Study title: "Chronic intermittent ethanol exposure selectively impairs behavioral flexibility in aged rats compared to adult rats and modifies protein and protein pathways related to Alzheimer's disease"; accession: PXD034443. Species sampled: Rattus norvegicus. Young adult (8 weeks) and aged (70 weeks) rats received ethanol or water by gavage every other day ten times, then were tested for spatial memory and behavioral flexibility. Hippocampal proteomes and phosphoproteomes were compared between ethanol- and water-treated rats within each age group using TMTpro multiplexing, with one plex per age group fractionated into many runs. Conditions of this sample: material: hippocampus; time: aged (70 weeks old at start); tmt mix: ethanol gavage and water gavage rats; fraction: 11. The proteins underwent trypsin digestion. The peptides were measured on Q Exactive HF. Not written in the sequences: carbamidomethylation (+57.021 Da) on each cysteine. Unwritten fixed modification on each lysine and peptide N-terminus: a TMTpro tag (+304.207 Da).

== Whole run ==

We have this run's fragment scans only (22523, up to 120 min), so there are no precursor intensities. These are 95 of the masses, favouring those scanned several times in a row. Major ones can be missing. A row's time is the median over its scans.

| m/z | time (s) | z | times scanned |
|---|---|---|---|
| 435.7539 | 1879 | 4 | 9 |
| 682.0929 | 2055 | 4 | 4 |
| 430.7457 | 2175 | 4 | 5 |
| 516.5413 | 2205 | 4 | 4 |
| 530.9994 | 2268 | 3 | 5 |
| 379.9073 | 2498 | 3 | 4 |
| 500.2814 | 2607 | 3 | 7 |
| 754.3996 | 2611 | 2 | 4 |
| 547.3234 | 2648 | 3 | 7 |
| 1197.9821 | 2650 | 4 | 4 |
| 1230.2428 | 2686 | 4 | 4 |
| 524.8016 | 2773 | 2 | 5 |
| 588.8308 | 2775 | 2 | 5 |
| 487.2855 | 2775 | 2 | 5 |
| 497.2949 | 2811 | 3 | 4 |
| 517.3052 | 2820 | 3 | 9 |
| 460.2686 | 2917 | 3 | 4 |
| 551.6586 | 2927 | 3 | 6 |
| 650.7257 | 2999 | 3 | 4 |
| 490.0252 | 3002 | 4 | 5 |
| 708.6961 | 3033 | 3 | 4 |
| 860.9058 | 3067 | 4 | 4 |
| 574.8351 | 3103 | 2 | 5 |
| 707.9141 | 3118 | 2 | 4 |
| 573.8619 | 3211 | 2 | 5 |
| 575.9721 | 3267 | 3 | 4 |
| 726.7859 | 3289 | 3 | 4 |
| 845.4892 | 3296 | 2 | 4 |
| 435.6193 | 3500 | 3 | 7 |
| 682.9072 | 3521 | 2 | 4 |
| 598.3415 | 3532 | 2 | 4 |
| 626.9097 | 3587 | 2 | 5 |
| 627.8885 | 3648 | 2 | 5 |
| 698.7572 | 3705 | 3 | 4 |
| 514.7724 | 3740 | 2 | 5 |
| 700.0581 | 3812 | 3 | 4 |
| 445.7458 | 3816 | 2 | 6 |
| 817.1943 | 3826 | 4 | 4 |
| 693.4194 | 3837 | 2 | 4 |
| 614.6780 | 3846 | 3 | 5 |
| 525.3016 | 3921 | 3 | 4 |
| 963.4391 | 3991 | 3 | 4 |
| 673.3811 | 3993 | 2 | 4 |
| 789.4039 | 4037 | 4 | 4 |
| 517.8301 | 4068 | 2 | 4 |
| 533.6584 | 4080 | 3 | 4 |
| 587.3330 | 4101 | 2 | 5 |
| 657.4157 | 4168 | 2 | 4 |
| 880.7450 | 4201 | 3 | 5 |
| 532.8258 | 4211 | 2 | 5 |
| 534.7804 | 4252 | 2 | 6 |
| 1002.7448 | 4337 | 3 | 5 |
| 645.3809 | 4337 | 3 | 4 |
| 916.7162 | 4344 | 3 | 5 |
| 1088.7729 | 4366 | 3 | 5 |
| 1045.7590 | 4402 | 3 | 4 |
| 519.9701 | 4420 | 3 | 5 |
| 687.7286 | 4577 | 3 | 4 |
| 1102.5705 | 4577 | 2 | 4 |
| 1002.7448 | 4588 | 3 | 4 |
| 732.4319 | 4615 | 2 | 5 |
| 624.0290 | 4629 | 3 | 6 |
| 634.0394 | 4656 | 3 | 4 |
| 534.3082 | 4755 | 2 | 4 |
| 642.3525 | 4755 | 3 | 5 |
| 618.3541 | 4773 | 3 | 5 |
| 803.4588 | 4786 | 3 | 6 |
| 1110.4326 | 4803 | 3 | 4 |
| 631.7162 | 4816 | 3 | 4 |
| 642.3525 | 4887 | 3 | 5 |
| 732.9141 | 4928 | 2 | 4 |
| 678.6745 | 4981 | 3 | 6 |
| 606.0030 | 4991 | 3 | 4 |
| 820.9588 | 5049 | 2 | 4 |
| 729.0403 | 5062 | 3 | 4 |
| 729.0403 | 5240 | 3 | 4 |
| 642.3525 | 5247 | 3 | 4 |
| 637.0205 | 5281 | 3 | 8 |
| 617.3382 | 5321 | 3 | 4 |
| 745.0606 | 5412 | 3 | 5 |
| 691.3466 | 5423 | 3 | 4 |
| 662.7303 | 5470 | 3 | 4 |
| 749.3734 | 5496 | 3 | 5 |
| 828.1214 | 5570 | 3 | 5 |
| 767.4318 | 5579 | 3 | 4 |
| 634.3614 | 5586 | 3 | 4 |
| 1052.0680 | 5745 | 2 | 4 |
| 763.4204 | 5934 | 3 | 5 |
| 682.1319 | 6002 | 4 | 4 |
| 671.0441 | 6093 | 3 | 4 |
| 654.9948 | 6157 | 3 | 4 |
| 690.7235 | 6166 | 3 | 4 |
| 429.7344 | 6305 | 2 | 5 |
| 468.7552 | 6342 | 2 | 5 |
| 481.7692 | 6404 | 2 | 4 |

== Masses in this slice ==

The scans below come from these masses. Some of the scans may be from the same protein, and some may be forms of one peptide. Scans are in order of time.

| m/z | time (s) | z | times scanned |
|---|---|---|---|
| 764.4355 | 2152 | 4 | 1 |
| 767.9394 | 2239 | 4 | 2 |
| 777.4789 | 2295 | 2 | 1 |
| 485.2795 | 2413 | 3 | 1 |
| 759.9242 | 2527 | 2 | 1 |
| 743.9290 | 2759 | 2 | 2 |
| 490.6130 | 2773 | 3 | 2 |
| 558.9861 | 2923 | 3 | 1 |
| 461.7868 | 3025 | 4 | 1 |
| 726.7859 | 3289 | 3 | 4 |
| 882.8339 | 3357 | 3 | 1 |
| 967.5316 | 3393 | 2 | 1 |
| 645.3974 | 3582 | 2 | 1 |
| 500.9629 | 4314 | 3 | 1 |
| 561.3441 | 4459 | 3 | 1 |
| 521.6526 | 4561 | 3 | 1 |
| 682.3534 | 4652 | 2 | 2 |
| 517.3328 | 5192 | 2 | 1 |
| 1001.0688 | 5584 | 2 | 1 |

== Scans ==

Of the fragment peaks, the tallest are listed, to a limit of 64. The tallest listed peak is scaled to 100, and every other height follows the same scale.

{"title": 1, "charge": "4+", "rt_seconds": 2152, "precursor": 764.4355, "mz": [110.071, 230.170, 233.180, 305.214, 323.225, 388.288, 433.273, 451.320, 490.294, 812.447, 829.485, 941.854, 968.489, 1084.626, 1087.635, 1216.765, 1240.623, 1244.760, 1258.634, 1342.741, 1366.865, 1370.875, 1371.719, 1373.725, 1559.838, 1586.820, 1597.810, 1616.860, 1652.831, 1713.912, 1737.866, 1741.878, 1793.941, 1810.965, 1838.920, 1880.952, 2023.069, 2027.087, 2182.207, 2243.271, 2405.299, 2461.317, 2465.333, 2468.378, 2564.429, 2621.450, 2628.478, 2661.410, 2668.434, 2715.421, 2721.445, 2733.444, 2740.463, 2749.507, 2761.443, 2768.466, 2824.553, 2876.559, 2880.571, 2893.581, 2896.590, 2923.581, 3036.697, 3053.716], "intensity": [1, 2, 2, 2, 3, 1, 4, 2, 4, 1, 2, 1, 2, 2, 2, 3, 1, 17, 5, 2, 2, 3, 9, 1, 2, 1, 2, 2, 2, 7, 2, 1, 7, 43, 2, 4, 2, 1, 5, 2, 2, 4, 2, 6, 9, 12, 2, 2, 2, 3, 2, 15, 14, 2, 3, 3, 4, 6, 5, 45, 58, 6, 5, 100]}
Ion assignments:
- 968.489: y10
- 1559.838: y16
- 1616.860: y17 +G
- 1713.912: y18 +P
- 1810.965: y19 +P
- 2243.271: y20 +K
- 2468.378: y22 +PQ
- 433.273: b1 +Q
- 490.294: b2 +G
- 1244.760: b6
- 1793.941: y19-NH3
- 1216.765: a6
- 305.214: whole tag
Plausible peptides: {"QGPPQKPPGPAGPIRQASQAGPGPR": "fairly confident, 90%"}
Source protein: Synapsin-1 (Syn1, P09951)

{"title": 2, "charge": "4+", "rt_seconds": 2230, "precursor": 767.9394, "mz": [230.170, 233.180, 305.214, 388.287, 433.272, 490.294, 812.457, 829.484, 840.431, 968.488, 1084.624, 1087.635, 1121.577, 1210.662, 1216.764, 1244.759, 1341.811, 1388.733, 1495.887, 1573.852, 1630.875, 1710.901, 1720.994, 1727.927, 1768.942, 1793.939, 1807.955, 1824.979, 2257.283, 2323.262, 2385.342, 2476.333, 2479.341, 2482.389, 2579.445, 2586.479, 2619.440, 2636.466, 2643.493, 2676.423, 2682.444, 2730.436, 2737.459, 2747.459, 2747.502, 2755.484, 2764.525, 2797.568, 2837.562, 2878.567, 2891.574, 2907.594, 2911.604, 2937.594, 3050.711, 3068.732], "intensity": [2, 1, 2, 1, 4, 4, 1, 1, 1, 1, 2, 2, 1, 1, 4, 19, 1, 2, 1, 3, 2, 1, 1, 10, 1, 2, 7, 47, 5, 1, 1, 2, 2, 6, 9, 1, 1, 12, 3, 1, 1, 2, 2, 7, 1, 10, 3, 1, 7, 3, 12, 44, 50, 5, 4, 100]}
Compared with scan 1, this peptide measures about 14.02 Da heavier. Shared peaks include that scan's b1, b2, b6 and y10. Shifted by that mass: that scan's y16 to 1573.852, y17 to 1630.875, y18 to 1727.927, y19 to 1824.979, y20 to 2257.283.
Ion assignments:
- 840.431: y9
- 968.488: y10 +Q
- 1573.852: y16
- 1630.875: y17 +G
- 1727.927: y18 +P
- 1824.979: y19 +P
- 2257.283: y20 +K
- 2385.342: y21 +Q
- 2482.389: y22 +P
- 2579.445: y23 +P
- 2636.466: y24 +G
- 433.272: b1 +Q
- 490.294: b2 +G
- 812.457: b5 +PPQ
- 1244.759: b6 +K
- 1341.811: b7 +P
- 1495.887: b9 +PG
- 1720.994: b12 +PAG
- 2586.479: b20
- 2643.493: b21 +G
- 2797.568: b23 +PG
- 1121.577: y11-NH3
- 1388.733: y14-NH3
- 1710.901: y18-NH3
- 1807.955: y19-NH3
- 2619.440: y24-NH3
- 1216.764: a6
- 3068.732: p
- 305.214: whole tag
Plausible peptides: {"QGPPQKPPGPAGPIR[Methyl]QASQAGPGPR": "fairly confident, 90%"}
Source protein: Synapsin-1 (Syn1, P09951)

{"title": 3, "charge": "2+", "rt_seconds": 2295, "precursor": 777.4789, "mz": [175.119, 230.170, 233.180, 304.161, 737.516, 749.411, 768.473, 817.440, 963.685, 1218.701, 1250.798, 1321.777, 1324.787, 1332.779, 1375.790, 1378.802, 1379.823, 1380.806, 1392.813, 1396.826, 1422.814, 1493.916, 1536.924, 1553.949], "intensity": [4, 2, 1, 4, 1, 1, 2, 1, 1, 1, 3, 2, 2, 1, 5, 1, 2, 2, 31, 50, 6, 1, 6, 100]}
Ion assignments:
- 175.119: y1 +R
- 304.161: y2 +E
- 817.440: y7
- 737.516: b1 +K
- 963.685: b3 +LL
- 1250.798: b6 +SAE
- 768.473: p-H2O^2+
- 1553.949: p
Plausible peptides: {"KLLSAEER": "fairly confident, 90%"}
Source protein: Septin-5 (Septin5, Q9JJM9)

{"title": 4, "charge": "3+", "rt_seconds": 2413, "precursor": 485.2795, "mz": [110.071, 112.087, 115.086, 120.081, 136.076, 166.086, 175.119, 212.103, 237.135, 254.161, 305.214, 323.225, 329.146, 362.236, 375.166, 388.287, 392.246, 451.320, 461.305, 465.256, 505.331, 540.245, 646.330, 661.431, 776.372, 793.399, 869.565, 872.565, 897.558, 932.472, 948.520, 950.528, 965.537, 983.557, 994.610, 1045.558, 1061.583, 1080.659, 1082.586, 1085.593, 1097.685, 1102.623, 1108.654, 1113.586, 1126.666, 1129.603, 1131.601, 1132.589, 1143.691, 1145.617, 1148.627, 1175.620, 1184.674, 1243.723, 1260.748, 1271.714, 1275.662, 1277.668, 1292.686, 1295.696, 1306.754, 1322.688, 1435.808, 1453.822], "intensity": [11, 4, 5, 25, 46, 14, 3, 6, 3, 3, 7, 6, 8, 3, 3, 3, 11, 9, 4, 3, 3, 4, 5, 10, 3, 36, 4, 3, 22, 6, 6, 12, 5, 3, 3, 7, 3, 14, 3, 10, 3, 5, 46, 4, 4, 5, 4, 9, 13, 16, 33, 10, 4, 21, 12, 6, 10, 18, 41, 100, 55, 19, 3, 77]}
Ion assignments:
- 166.086: y1 +F
- 329.146: y2 +Y
- 540.245: y4 +PN
- 793.399: y6 +PR
- 392.246: b1 +S
- 505.331: b2 +L
- 661.431: b3 +R
- 776.372: y6-NH3
- 932.472: y7-NH3
- 1045.558: y8-NH3
- 897.558: b5-NH3
- 994.610: b6-NH3
- 1108.654: b7-NH3
- 1271.714: b8-NH3
- 1453.822: p
- 375.166: int(PNY)
- 465.256: int(PRPN)
- 112.087: R-NH3 immonium
- 120.081: F immonium
- 136.076: Y immonium
- 305.214: whole tag
Plausible peptides: {"SLRPRPNYF": "confident, 99%"}
Source protein: Ganglioside-induced differentiation-associated protein 1 (Gdap1, D4A5X7)

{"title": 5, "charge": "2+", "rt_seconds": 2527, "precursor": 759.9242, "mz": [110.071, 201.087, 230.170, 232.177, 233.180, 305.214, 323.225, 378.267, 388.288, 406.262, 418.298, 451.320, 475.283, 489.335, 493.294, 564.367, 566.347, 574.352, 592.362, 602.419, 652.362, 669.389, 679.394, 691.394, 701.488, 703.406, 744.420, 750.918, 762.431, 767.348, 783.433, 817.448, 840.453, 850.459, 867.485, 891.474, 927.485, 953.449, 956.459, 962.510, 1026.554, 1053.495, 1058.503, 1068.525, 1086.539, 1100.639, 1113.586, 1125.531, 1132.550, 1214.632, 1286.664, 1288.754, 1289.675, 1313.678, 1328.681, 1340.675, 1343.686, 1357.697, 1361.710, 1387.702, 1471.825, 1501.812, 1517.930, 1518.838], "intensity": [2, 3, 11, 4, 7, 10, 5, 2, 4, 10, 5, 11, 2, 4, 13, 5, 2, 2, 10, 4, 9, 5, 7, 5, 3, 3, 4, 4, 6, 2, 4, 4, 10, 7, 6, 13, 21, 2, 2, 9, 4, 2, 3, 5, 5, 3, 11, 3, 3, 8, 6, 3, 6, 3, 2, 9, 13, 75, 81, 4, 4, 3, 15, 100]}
Ion assignments:
- 451.320: y1 +K
- 669.389: y2 +W[Dioxidation]
- 783.433: y3 +N
- 840.453: y4 +G
- 927.485: y5 +S
- 1026.554: y6 +V
- 1113.586: y7 +S
- 406.262: b1 +T
- 493.294: b2 +S
- 592.362: b3 +V
- 679.394: b4 +S
- 850.459: b6 +GN
- 1068.525: b7 +W[Dioxidation]
- 652.362: y2-NH3
- 475.283: b2-H2O
- 574.352: b3-H2O
- 378.267: a1
- 564.367: a3
- 750.918: p-H2O^2+
- 1518.838: p
- 305.214: whole tag
Plausible peptides: {"TSVSGNW[Dioxidation]K": "fairly confident, 90%"}
Source protein: Synapsin-1 (Syn1, P09951)

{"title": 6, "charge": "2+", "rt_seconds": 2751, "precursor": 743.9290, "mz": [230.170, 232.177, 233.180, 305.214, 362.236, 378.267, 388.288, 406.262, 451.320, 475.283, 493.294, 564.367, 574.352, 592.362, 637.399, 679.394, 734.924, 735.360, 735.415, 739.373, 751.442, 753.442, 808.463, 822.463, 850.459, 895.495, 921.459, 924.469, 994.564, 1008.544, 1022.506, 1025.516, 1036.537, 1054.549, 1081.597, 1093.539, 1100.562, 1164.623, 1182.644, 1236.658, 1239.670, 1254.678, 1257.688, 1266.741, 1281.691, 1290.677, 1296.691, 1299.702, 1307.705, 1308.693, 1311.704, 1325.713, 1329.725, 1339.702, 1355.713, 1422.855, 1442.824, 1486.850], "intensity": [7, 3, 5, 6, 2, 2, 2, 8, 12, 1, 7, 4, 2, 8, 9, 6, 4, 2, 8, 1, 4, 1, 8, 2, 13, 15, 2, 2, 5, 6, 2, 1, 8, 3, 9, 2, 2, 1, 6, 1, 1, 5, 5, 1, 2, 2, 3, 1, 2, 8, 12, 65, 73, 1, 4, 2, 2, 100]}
Compared with scan 5, this peptide measures about 31.99 Da lighter. The peaks in common include that scan's b1, b2, b3, b4, b6 and y1. Moved by the same mass: scan 5's b7 to 1036.537, y2 to 637.399, y3 to 751.442, y4 to 808.463, y5 to 895.495.
Ion assignments:
- 451.320: y1 +K
- 637.399: y2 +W
- 751.442: y3 +N
- 808.463: y4 +G
- 895.495: y5 +S
- 994.564: y6 +V
- 1081.597: y7 +S
- 406.262: b1 +T
- 493.294: b2 +S
- 592.362: b3 +V
- 679.394: b4 +S
- 850.459: b6 +GN
- 1036.537: b7 +W
- 475.283: b2-H2O
- 574.352: b3-H2O
- 378.267: a1
- 564.367: a3
- 822.463: a6
- 1008.544: a7
- 734.924: p-H2O^2+
- 735.415: p-NH3^2+
- 1486.850: p
- 305.214: whole tag
Plausible peptides: {"TSVSGNWK": "confident, 99%"}
Source protein: Synapsin-1 (Syn1, P09951)

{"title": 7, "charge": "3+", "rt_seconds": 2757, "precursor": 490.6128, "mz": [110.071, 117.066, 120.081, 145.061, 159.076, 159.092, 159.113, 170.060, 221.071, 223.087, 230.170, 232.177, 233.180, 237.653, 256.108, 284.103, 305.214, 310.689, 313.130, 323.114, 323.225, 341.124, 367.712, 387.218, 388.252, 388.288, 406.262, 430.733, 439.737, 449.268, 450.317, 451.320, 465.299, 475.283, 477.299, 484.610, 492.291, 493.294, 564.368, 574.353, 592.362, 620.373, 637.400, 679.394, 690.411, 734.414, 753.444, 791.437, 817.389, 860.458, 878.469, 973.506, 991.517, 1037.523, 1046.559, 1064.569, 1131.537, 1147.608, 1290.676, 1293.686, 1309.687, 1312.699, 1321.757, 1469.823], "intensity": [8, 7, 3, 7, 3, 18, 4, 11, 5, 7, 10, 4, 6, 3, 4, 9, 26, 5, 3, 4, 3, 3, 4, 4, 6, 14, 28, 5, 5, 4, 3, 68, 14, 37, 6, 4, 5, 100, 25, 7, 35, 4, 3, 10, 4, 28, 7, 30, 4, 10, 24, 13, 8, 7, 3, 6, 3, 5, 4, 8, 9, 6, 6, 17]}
Against scan 6, the neutral mass is about 17.03 Da lighter. The peaks in common include that scan's b1, b2, b3, b4, y1 and y2. Moved by the same mass: that scan's y3 to 734.414, y4 to 791.437, y5 to 878.469, y7 to 1064.569.
Ion assignments:
- 451.320: y1 +K
- 637.400: y2 +W
- 734.414: y3 +N[Ammonia-loss]
- 367.712: y3^2+
- 791.437: y4 +G
- 878.469: y5 +S
- 439.737: y5^2+
- 1064.569: y7 +SV
- 406.262: b1 +T
- 493.294: b2 +S
- 592.362: b3 +V
- 679.394: b4 +S
- 620.373: y2-NH3
- 310.689: y2-NH3^2+
- 860.458: y5-H2O
- 430.733: y5-H2O^2+
- 1046.559: y7-H2O
- 475.283: b2-H2O
- 574.353: b3-H2O
- 465.299: a2
- 564.368: a3
- 484.610: p-H2O^3+
- 1469.823: p
- 117.066: int(SG-CO)
- 145.061: int(SG)
- 256.108: int(N[Ammonia-loss]W-CO)
- 284.103: int(N[Ammonia-loss]W)
- 341.124: int(GN[Ammonia-loss]W)
- 159.092: W immonium
- 305.214: whole tag
Plausible peptides: {"TSVSGN[Ammonia-loss]WK": "leaning, 70%", "other": "doubtful, 30%"}
Source protein: Synapsin-1 (Syn1, P09951), if the peptide is right

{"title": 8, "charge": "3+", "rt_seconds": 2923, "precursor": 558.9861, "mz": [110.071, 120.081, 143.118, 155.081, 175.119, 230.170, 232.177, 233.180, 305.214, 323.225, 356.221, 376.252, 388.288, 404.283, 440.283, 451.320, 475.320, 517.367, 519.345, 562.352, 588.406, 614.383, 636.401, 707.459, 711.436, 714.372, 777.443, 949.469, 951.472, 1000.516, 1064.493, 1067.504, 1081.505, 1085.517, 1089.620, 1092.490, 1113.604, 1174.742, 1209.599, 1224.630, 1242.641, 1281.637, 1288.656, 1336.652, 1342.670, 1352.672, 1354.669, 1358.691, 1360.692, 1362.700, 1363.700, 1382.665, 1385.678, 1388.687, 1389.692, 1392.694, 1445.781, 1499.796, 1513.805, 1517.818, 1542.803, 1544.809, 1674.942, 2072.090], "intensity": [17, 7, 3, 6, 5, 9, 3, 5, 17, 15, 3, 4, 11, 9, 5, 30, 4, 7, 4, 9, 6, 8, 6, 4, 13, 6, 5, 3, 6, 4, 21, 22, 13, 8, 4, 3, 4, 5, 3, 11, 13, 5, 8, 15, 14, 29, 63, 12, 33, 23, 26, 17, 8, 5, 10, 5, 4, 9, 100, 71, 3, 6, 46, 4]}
Ion assignments:
- 451.320: y1 +K
- 614.383: y2 +Y
- 711.436: y3 +P
- 356.221: y3^2+
- 777.443: b4
- 120.081: F immonium
- 305.214: whole tag
Plausible peptides: {"PVFEADPYK with an M+1 precursor": "doubtful, 25%", "SGIIFAGHDK with a sodium ion in place of a proton (+21.982 Da); the site is not settled": "doubtful, 10%", "other": "leaning, 65%"}
More than one sequence is compatible with the scan.

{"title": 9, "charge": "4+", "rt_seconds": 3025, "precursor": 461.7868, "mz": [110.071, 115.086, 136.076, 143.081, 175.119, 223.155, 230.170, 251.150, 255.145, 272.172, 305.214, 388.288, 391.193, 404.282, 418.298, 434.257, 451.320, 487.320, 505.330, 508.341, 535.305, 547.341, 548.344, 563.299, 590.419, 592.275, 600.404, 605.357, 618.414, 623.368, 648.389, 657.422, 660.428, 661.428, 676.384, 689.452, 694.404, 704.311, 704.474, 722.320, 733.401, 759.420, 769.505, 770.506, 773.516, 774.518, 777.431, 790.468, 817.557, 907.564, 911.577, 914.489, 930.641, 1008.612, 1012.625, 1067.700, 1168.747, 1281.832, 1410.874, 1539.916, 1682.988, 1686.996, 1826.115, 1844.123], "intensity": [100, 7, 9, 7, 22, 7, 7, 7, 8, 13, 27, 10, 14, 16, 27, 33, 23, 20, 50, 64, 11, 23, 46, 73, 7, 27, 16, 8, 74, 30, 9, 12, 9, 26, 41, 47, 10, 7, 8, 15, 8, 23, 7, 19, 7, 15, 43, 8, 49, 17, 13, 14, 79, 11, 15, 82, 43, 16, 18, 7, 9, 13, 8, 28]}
Ion assignments:
- 175.119: y1 +R
- 272.172: y2 +P
- 704.474: y3 +K
- 817.557: y4 +I
- 930.641: y5 +L
- 1067.700: y6 +H
- 1168.747: y7 +T
- 1281.832: y8 +L
- 1410.874: y9 +E
- 434.257: b1 +E
- 563.299: b2 +E
- 676.384: b3 +L
- 777.431: b4 +T
- 914.489: b5 +H
- 255.145: y2-NH3
- 759.420: b4-H2O
- 535.305: a2
- 648.389: a3
- 1844.123: p
- 223.155: int(HL-CO)
- 251.150: int(HL)
- 110.071: H immonium
- 305.214: whole tag
Plausible peptides: {"EELTHLIKPR": "confident, 99%"}
Source protein: Coiled-coil domain-containing protein 141 (Ccdc141, D3ZEY0)

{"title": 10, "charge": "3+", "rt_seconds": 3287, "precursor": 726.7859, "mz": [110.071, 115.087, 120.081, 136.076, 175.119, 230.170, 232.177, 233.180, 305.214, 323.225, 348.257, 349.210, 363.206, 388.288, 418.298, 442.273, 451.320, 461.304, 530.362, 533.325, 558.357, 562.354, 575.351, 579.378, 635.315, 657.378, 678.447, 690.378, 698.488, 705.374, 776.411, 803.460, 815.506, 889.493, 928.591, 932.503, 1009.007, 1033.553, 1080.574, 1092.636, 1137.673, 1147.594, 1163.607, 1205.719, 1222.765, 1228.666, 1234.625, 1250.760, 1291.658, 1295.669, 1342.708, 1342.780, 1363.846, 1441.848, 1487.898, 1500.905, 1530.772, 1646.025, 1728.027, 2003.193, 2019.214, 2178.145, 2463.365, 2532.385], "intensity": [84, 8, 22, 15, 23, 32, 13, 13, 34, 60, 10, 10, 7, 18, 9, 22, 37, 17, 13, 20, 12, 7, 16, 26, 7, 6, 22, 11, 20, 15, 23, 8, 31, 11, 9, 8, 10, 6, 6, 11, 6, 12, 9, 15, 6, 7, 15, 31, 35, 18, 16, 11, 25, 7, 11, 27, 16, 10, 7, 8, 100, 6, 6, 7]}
Ion assignments:
- 451.320: y1 +K
- 579.378: y2 +Q
- 678.447: y3 +V
- 815.506: y4 +H
- 928.591: y5 +I
- 1646.025: y9
- 418.298: b1 +L
- 533.325: b2 +D
- 705.374: b4 +GD
- 1137.673: b5 +K
- 1250.760: b6 +L
- 1363.846: b7 +I
- 1500.905: b8 +H
- 1728.027: b10 +VQ
- 562.354: a3
- 1222.765: a6
- 110.071: H immonium
- 305.214: whole tag
Plausible peptides: {"LDGDKLIHVQK": "confident, 99%"}
Source protein: Fatty acid-binding protein, brain (Fabp7, P55051)

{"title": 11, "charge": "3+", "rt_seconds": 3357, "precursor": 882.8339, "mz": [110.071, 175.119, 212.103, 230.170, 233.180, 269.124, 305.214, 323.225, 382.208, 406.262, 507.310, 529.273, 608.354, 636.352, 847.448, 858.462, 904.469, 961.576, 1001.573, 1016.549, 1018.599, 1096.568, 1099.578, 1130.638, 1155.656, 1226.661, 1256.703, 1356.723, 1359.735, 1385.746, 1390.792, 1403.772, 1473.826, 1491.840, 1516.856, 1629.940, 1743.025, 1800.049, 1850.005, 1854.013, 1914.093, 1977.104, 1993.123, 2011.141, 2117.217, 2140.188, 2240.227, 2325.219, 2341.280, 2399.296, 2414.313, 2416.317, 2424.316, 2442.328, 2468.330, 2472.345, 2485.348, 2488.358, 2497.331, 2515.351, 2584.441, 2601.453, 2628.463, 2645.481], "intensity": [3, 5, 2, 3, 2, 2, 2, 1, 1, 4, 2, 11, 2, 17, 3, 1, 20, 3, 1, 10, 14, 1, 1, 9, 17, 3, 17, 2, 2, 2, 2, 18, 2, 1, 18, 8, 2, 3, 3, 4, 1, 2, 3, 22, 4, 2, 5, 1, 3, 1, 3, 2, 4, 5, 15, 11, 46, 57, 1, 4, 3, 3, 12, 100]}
Ion assignments:
- 175.119: y1 +R
- 529.273: y4 +PQE
- 961.576: y5 +K
- 1018.599: y6 +G
- 1155.656: y7 +H
- 1256.703: y8 +T
- 1403.772: y9 +F
- 1516.856: y10 +L
- 1629.940: y11 +I
- 1743.025: y12 +L
- 1800.049: y13 +G
- 1914.093: y14 +N
- 2011.141: y15 +P
- 2140.188: y16 +E
- 406.262: b1 +T
- 507.310: b2 +T
- 636.352: b3 +E
- 847.448: b5 +PN
- 904.469: b6 +G
- 1130.638: b8 +LI
- 1390.792: b10 +LF
- 1491.840: b11 +T
- 1001.573: y6-NH3
- 1993.123: y15-H2O
- 1473.826: b11-H2O
- 608.354: a3
- 212.103: int(PN)
- 269.124: int(PNG)
- 382.208: int(PNGL)
- 110.071: H immonium
- 305.214: whole tag
Plausible peptides: {"TTEPNGLILFTHGKPQER": "confident, 99%"}
Source protein: RCG20754, isoform CRA_a (rCG_20754, A6JEB7)

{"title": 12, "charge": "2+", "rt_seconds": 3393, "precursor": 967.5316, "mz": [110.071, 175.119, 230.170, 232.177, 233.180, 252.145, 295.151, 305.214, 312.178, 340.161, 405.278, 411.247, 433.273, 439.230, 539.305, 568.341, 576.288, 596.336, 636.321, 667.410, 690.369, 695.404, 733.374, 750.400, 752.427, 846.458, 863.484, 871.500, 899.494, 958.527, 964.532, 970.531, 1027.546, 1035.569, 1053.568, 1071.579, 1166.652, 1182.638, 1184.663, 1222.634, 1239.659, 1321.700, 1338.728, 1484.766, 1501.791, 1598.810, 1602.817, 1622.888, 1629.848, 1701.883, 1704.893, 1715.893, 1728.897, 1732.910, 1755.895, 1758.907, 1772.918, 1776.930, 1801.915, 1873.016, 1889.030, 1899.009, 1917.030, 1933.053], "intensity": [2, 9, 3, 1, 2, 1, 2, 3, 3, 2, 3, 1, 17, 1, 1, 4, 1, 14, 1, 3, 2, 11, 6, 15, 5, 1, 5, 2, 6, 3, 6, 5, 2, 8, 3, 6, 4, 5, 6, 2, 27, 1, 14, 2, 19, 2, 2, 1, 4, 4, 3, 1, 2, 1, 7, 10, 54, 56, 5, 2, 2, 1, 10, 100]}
Ion assignments:
- 175.119: y1 +R
- 312.178: y2 +H
- 411.247: y3 +V
- 539.305: y4 +Q
- 750.400: y6 +PN
- 863.484: y7 +L
- 964.532: y8 +T
- 1035.569: y9 +A
- 1182.638: y10 +F
- 1239.659: y11 +G
- 1338.728: y12 +V
- 1501.791: y13 +Y
- 433.273: b1 +Q
- 596.336: b2 +Y
- 695.404: b3 +V
- 752.427: b4 +G
- 899.494: b5 +F
- 970.531: b6 +A
- 1071.579: b7 +T
- 1184.663: b8 +L
- 1622.888: b12
- 295.151: y2-NH3
- 636.321: y5-NH3
- 733.374: y6-NH3
- 846.458: y7-NH3
- 1222.634: y11-NH3
- 1321.700: y12-NH3
- 1484.766: y13-NH3
- 1053.568: b7-H2O
- 1166.652: b8-H2O
- 405.278: a1
- 568.341: a2
- 667.410: a3
- 871.500: a5
- 958.527: p-H2O^2+
- 340.161: int(PNQ)
- 439.230: int(PNQV)
- 576.288: int(PNQVH)
- 110.071: H immonium
- 305.214: whole tag
Plausible peptides: {"QYVGFATLPNQVHR": "confident, 99%"}
Source protein: Septin-5 (Septin5, Q9JJM9)

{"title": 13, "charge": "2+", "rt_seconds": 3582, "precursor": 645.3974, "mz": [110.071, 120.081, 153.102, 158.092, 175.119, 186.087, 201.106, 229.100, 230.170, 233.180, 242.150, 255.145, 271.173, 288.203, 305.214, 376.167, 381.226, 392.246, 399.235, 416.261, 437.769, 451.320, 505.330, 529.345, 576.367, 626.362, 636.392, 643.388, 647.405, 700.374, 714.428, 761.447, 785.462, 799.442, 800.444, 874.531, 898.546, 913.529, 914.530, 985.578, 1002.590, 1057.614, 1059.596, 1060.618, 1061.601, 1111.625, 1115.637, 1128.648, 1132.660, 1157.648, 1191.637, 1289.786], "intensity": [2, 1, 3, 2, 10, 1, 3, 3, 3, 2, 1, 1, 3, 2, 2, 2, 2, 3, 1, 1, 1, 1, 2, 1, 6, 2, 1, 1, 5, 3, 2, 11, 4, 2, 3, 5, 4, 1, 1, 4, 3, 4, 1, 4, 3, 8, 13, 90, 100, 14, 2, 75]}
Ion assignments:
- 175.119: y1 +R
- 288.203: y2 +L
- 416.261: y3 +Q
- 529.345: y4 +L
- 643.388: y5 +N
- 714.428: y6 +A
- 785.462: y7 +A
- 898.546: y8 +L
- 392.246: b1 +S
- 505.330: b2 +L
- 576.367: b3 +A
- 647.405: b4 +A
- 761.447: b5 +N
- 874.531: b6 +L
- 1002.590: b7 +Q
- 158.092: y1-NH3
- 271.173: y2-NH3
- 399.235: y3-NH3
- 626.362: y5-NH3
- 636.392: p-H2O^2+
- 1289.786: p
- 305.214: whole tag
Plausible peptides: {"SLAANLQLR": "confident, 99%"}
Source protein: Tubulin-specific chaperone D (rCG_35584, A6HLP7)

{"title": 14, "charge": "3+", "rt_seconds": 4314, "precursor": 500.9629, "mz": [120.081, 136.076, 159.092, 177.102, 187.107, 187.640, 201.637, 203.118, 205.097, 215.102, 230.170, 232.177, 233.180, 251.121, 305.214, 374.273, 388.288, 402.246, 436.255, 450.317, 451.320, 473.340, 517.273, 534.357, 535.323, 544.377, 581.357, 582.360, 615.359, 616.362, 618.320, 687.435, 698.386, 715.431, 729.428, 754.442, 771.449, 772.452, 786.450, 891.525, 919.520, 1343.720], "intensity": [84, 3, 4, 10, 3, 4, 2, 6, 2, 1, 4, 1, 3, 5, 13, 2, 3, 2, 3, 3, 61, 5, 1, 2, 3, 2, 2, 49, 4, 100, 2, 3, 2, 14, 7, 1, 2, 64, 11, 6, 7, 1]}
Ion assignments:
- 451.320: y1 +K
- 582.360: y2 +M
- 729.428: y3 +F
- 786.450: y4 +G
- 616.362: b3 +PVD
- 715.431: b4 +V
- 772.452: b5 +G
- 919.520: b6 +F
- 754.442: b5-H2O
- 374.273: a1
- 473.340: a2
- 687.435: a4
- 891.525: a6
- 177.102: int(GF-CO)
- 187.107: int(VD-CO)
- 205.097: int(GF)
- 215.102: int(VD)
- 120.081: F immonium
- 305.214: whole tag
Plausible peptides: {"PVDVGFMK": "confident, 99%"}
Source protein: Septin-5 (Septin5, Q9JJM9)

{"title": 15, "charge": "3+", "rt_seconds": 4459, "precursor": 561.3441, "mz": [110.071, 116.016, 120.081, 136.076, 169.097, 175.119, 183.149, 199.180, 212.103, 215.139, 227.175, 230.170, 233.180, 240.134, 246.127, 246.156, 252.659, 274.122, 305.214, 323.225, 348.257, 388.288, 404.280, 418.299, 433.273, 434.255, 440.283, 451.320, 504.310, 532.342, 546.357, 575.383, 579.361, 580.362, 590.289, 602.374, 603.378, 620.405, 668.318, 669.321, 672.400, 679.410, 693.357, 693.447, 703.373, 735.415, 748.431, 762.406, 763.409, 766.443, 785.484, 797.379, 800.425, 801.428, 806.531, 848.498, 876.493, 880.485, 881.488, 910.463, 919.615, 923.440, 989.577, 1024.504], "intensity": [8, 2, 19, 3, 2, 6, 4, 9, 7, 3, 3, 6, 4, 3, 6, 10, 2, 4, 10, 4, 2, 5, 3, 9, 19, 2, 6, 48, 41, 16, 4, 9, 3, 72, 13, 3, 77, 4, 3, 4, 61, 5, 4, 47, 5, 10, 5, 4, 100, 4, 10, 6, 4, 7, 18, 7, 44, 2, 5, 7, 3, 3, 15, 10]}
Ion assignments:
- 451.320: y1 +K
- 580.362: y2 +E
- 693.447: y3 +I
- 806.531: y4 +L
- 919.615: y5 +I
- 433.273: b1 +Q
- 504.310: b2 +A
- 603.378: b3 +V
- 763.409: b4 +C
- 876.493: b5 +I
- 989.577: b6 +L
- 575.383: a3
- 735.415: a4
- 848.498: a5
- 199.180: int(IL-CO)
- 227.175: int(IL)
- 246.127: int(CI-CO)
- 274.122: int(CI)
- 305.214: whole tag
Plausible peptides: {"QAVCILIEK": "confident, 99%"}
Source protein: Tubulin-specific chaperone D (rCG_35584, A6HLP7)

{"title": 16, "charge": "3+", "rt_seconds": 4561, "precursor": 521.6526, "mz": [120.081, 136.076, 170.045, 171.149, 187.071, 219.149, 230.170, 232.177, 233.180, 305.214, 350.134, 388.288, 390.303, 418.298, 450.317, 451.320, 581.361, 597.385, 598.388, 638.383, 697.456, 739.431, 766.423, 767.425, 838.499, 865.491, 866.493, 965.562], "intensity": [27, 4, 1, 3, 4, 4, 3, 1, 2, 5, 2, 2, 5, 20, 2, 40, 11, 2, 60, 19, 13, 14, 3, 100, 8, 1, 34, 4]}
Ion assignments:
- 451.320: y1 +K
- 598.388: y2 +F
- 697.456: y3 +V
- 418.298: b1 +I
- 581.361: b2 +Y
- 638.383: b3 +G
- 767.425: b4 +E
- 866.493: b5 +V
- 965.562: b6 +V
- 390.303: a1
- 739.431: a4
- 838.499: a5
- 187.071: int(GE)
- 350.134: int(YGE)
- 120.081: F immonium
- 136.076: Y immonium
- 305.214: whole tag
Plausible peptides: {"IYGEVVFK": "confident, 99%"}
Source protein: RCG20754, isoform CRA_a (rCG_20754, A6JEB7)

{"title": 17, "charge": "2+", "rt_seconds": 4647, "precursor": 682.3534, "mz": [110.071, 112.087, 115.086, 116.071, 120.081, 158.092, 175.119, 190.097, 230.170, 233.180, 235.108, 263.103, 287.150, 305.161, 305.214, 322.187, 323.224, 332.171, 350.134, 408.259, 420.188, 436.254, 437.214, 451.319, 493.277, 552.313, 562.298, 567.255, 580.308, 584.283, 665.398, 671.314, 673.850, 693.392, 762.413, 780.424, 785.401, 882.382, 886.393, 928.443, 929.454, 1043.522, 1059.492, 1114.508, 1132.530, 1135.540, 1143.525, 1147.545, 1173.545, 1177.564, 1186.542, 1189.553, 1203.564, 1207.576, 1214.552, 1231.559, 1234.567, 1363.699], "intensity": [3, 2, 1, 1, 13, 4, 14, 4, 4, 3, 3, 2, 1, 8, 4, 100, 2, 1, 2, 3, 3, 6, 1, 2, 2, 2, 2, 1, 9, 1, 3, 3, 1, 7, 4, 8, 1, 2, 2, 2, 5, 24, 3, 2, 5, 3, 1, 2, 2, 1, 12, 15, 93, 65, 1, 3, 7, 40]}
Ion assignments:
- 175.119: y1 +R
- 322.187: y2 +F
- 437.214: y3 +D
- 584.283: y4 +F
- 671.314: y5 +S
- 436.254: b1 +M
- 493.277: b2 +G
- 580.308: b3 +S
- 693.392: b4 +I
- 780.424: b5 +S
- 158.092: y1-NH3
- 305.161: y2-NH3
- 420.188: y3-NH3
- 567.255: y4-NH3
- 562.298: b3-H2O
- 762.413: b5-H2O
- 408.259: a1
- 552.313: a3
- 665.398: a4
- 1363.699: p
- 350.134: int(SFD)
- 112.087: R-NH3 immonium
- 120.081: F immonium
- 305.214: whole tag
Plausible peptides: {"MGSISFDFR": "confident, 99%"}
Source protein: RCG20754, isoform CRA_a (rCG_20754, A6JEB7)

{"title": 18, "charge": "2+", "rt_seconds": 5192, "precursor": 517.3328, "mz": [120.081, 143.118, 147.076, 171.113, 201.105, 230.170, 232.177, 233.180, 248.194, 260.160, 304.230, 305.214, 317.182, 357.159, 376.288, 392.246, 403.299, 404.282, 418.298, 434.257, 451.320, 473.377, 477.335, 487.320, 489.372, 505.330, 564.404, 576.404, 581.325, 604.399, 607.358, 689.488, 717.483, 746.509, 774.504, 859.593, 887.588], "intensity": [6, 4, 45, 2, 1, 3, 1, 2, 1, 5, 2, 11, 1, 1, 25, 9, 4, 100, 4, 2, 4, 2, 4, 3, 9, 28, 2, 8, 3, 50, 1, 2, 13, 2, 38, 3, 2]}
Ion assignments:
- 147.076: y1 +Q
- 260.160: y2 +L
- 317.182: y3 +G
- 392.246: b1 +S
- 505.330: b2 +L
- 604.399: b3 +V
- 717.483: b4 +I
- 774.504: b5 +G
- 887.588: b6 +L
- 487.320: b2-H2O
- 477.335: a2
- 576.404: a3
- 689.488: a4
- 746.509: a5
- 859.593: a6
- 143.118: int(IG-CO)
- 171.113: int(IG)
- 305.214: whole tag
Plausible peptides: {"SLVIGLQ": "confident, 99%"}
Source protein: Synapsin-1 (Syn1, P09951) (or a close relative)

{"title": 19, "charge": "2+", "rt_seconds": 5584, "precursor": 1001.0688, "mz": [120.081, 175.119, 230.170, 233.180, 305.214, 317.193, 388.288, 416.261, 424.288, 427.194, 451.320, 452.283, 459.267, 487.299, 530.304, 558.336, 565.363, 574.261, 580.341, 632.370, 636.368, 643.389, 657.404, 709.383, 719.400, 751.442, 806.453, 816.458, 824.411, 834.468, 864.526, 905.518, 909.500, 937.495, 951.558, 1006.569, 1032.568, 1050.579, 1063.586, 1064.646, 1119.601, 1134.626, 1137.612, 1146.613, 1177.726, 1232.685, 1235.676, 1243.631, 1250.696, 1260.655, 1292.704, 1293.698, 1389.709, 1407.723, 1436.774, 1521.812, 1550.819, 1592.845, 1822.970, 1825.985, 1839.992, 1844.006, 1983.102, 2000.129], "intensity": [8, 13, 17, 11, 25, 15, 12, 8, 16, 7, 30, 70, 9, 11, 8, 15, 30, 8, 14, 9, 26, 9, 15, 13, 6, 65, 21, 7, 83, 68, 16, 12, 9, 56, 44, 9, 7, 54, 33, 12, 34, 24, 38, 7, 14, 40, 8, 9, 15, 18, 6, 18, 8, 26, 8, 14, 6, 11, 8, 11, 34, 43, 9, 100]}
Ion assignments:
- 451.320: y1 +K
- 565.363: y2 +N
- 751.442: y3 +W
- 864.526: y4 +I
- 951.558: y5 +S
- 1064.646: y6 +I
- 1177.726: y7 +I
- 452.283: b1 +F
- 580.341: b2 +Q
- 709.383: b3 +E
- 824.411: b4 +D
- 937.495: b5 +I
- 1050.579: b6 +I
- 1137.612: b7 +S
- 1250.696: b8 +I
- 1436.774: b9 +W
- 1550.819: b10 +N
- 1032.568: b6-H2O
- 1119.601: b7-H2O
- 1232.685: b8-H2O
- 424.288: a1
- 909.500: a5
- 120.081: F immonium
- 305.214: whole tag
Plausible peptides: {"FQEDIISIWNK": "confident, 99%"}
Source protein: Eukaryotic translation initiation factor 4E type 2 (Eif4e2, A0A0U1RRU1)

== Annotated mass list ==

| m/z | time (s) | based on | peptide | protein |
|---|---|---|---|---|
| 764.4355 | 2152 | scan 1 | QGPPQKPPGPAGPIRQASQAGPGPR | Syn1 |
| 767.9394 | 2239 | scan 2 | QGPPQKPPGPAGPIR[Methyl]QASQAGPGPR | Syn1 |
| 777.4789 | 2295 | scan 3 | KLLSAEER | Septin5 |
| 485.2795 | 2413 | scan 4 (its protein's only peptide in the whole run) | SLRPRPNYF | Gdap1 (rests on one peptide) |
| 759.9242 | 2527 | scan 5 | TSVSGNW[Dioxidation]K | Syn1 |
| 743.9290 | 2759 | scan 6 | TSVSGNWK | Syn1 |
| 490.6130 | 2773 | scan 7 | TSVSGN[Ammonia-loss]WK (uncertain) | Syn1, if the peptide is right |
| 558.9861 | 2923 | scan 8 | PVFEADPYK with an M+1 precursor (only a guess) | - |
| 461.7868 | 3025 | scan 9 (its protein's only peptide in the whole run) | EELTHLIKPR | Ccdc141 (rests on one peptide) |
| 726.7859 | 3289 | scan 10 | LDGDKLIHVQK | Fabp7 |
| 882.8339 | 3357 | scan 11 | TTEPNGLILFTHGKPQER | RCG20754, isoform CRA_a (A6JEB7) |
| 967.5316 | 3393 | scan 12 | QYVGFATLPNQVHR | Septin5 |
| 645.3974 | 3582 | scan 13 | SLAANLQLR | Tubulin-specific chaperone D (A6HLP7) |
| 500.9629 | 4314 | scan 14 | PVDVGFMK | Septin5 |
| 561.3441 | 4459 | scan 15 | QAVCILIEK | Tubulin-specific chaperone D (A6HLP7) |
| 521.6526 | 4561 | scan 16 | IYGEVVFK | RCG20754, isoform CRA_a (A6JEB7) |
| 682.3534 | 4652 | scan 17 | MGSISFDFR | RCG20754, isoform CRA_a (A6JEB7) |
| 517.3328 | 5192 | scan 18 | SLVIGLQ | Syn1 (or a close relative) |
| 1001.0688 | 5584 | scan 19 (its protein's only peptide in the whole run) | FQEDIISIWNK | Eif4e2 (rests on one peptide) |

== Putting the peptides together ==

- Scans 1, 2, 5, 6 and 18: 3 peptides of Synapsin-1 (Syn1, P09951). These scans cover residues 200-206, 329-336 and 586-610 of its 704 residues. 1 of the peptides could also come from a close relative. Scan 7 may belong here too.
- Scans 3, 12 and 14: 3 peptides of Septin-5 (Septin5, Q9JJM9). These scans cover residues 23-36, 74-81 and 169-176 of its 369 residues.
- Scans 11, 16 and 17: 3 peptides of RCG20754, isoform CRA_a (rCG_20754, A6JEB7). These scans cover residues 206-213 and 242-268 of its 870 residues.
- Scans 13 and 15: 2 peptides of Tubulin-specific chaperone D (rCG_35584, A6HLP7). These scans cover residues 324-332 and 655-663 of its 1172 residues.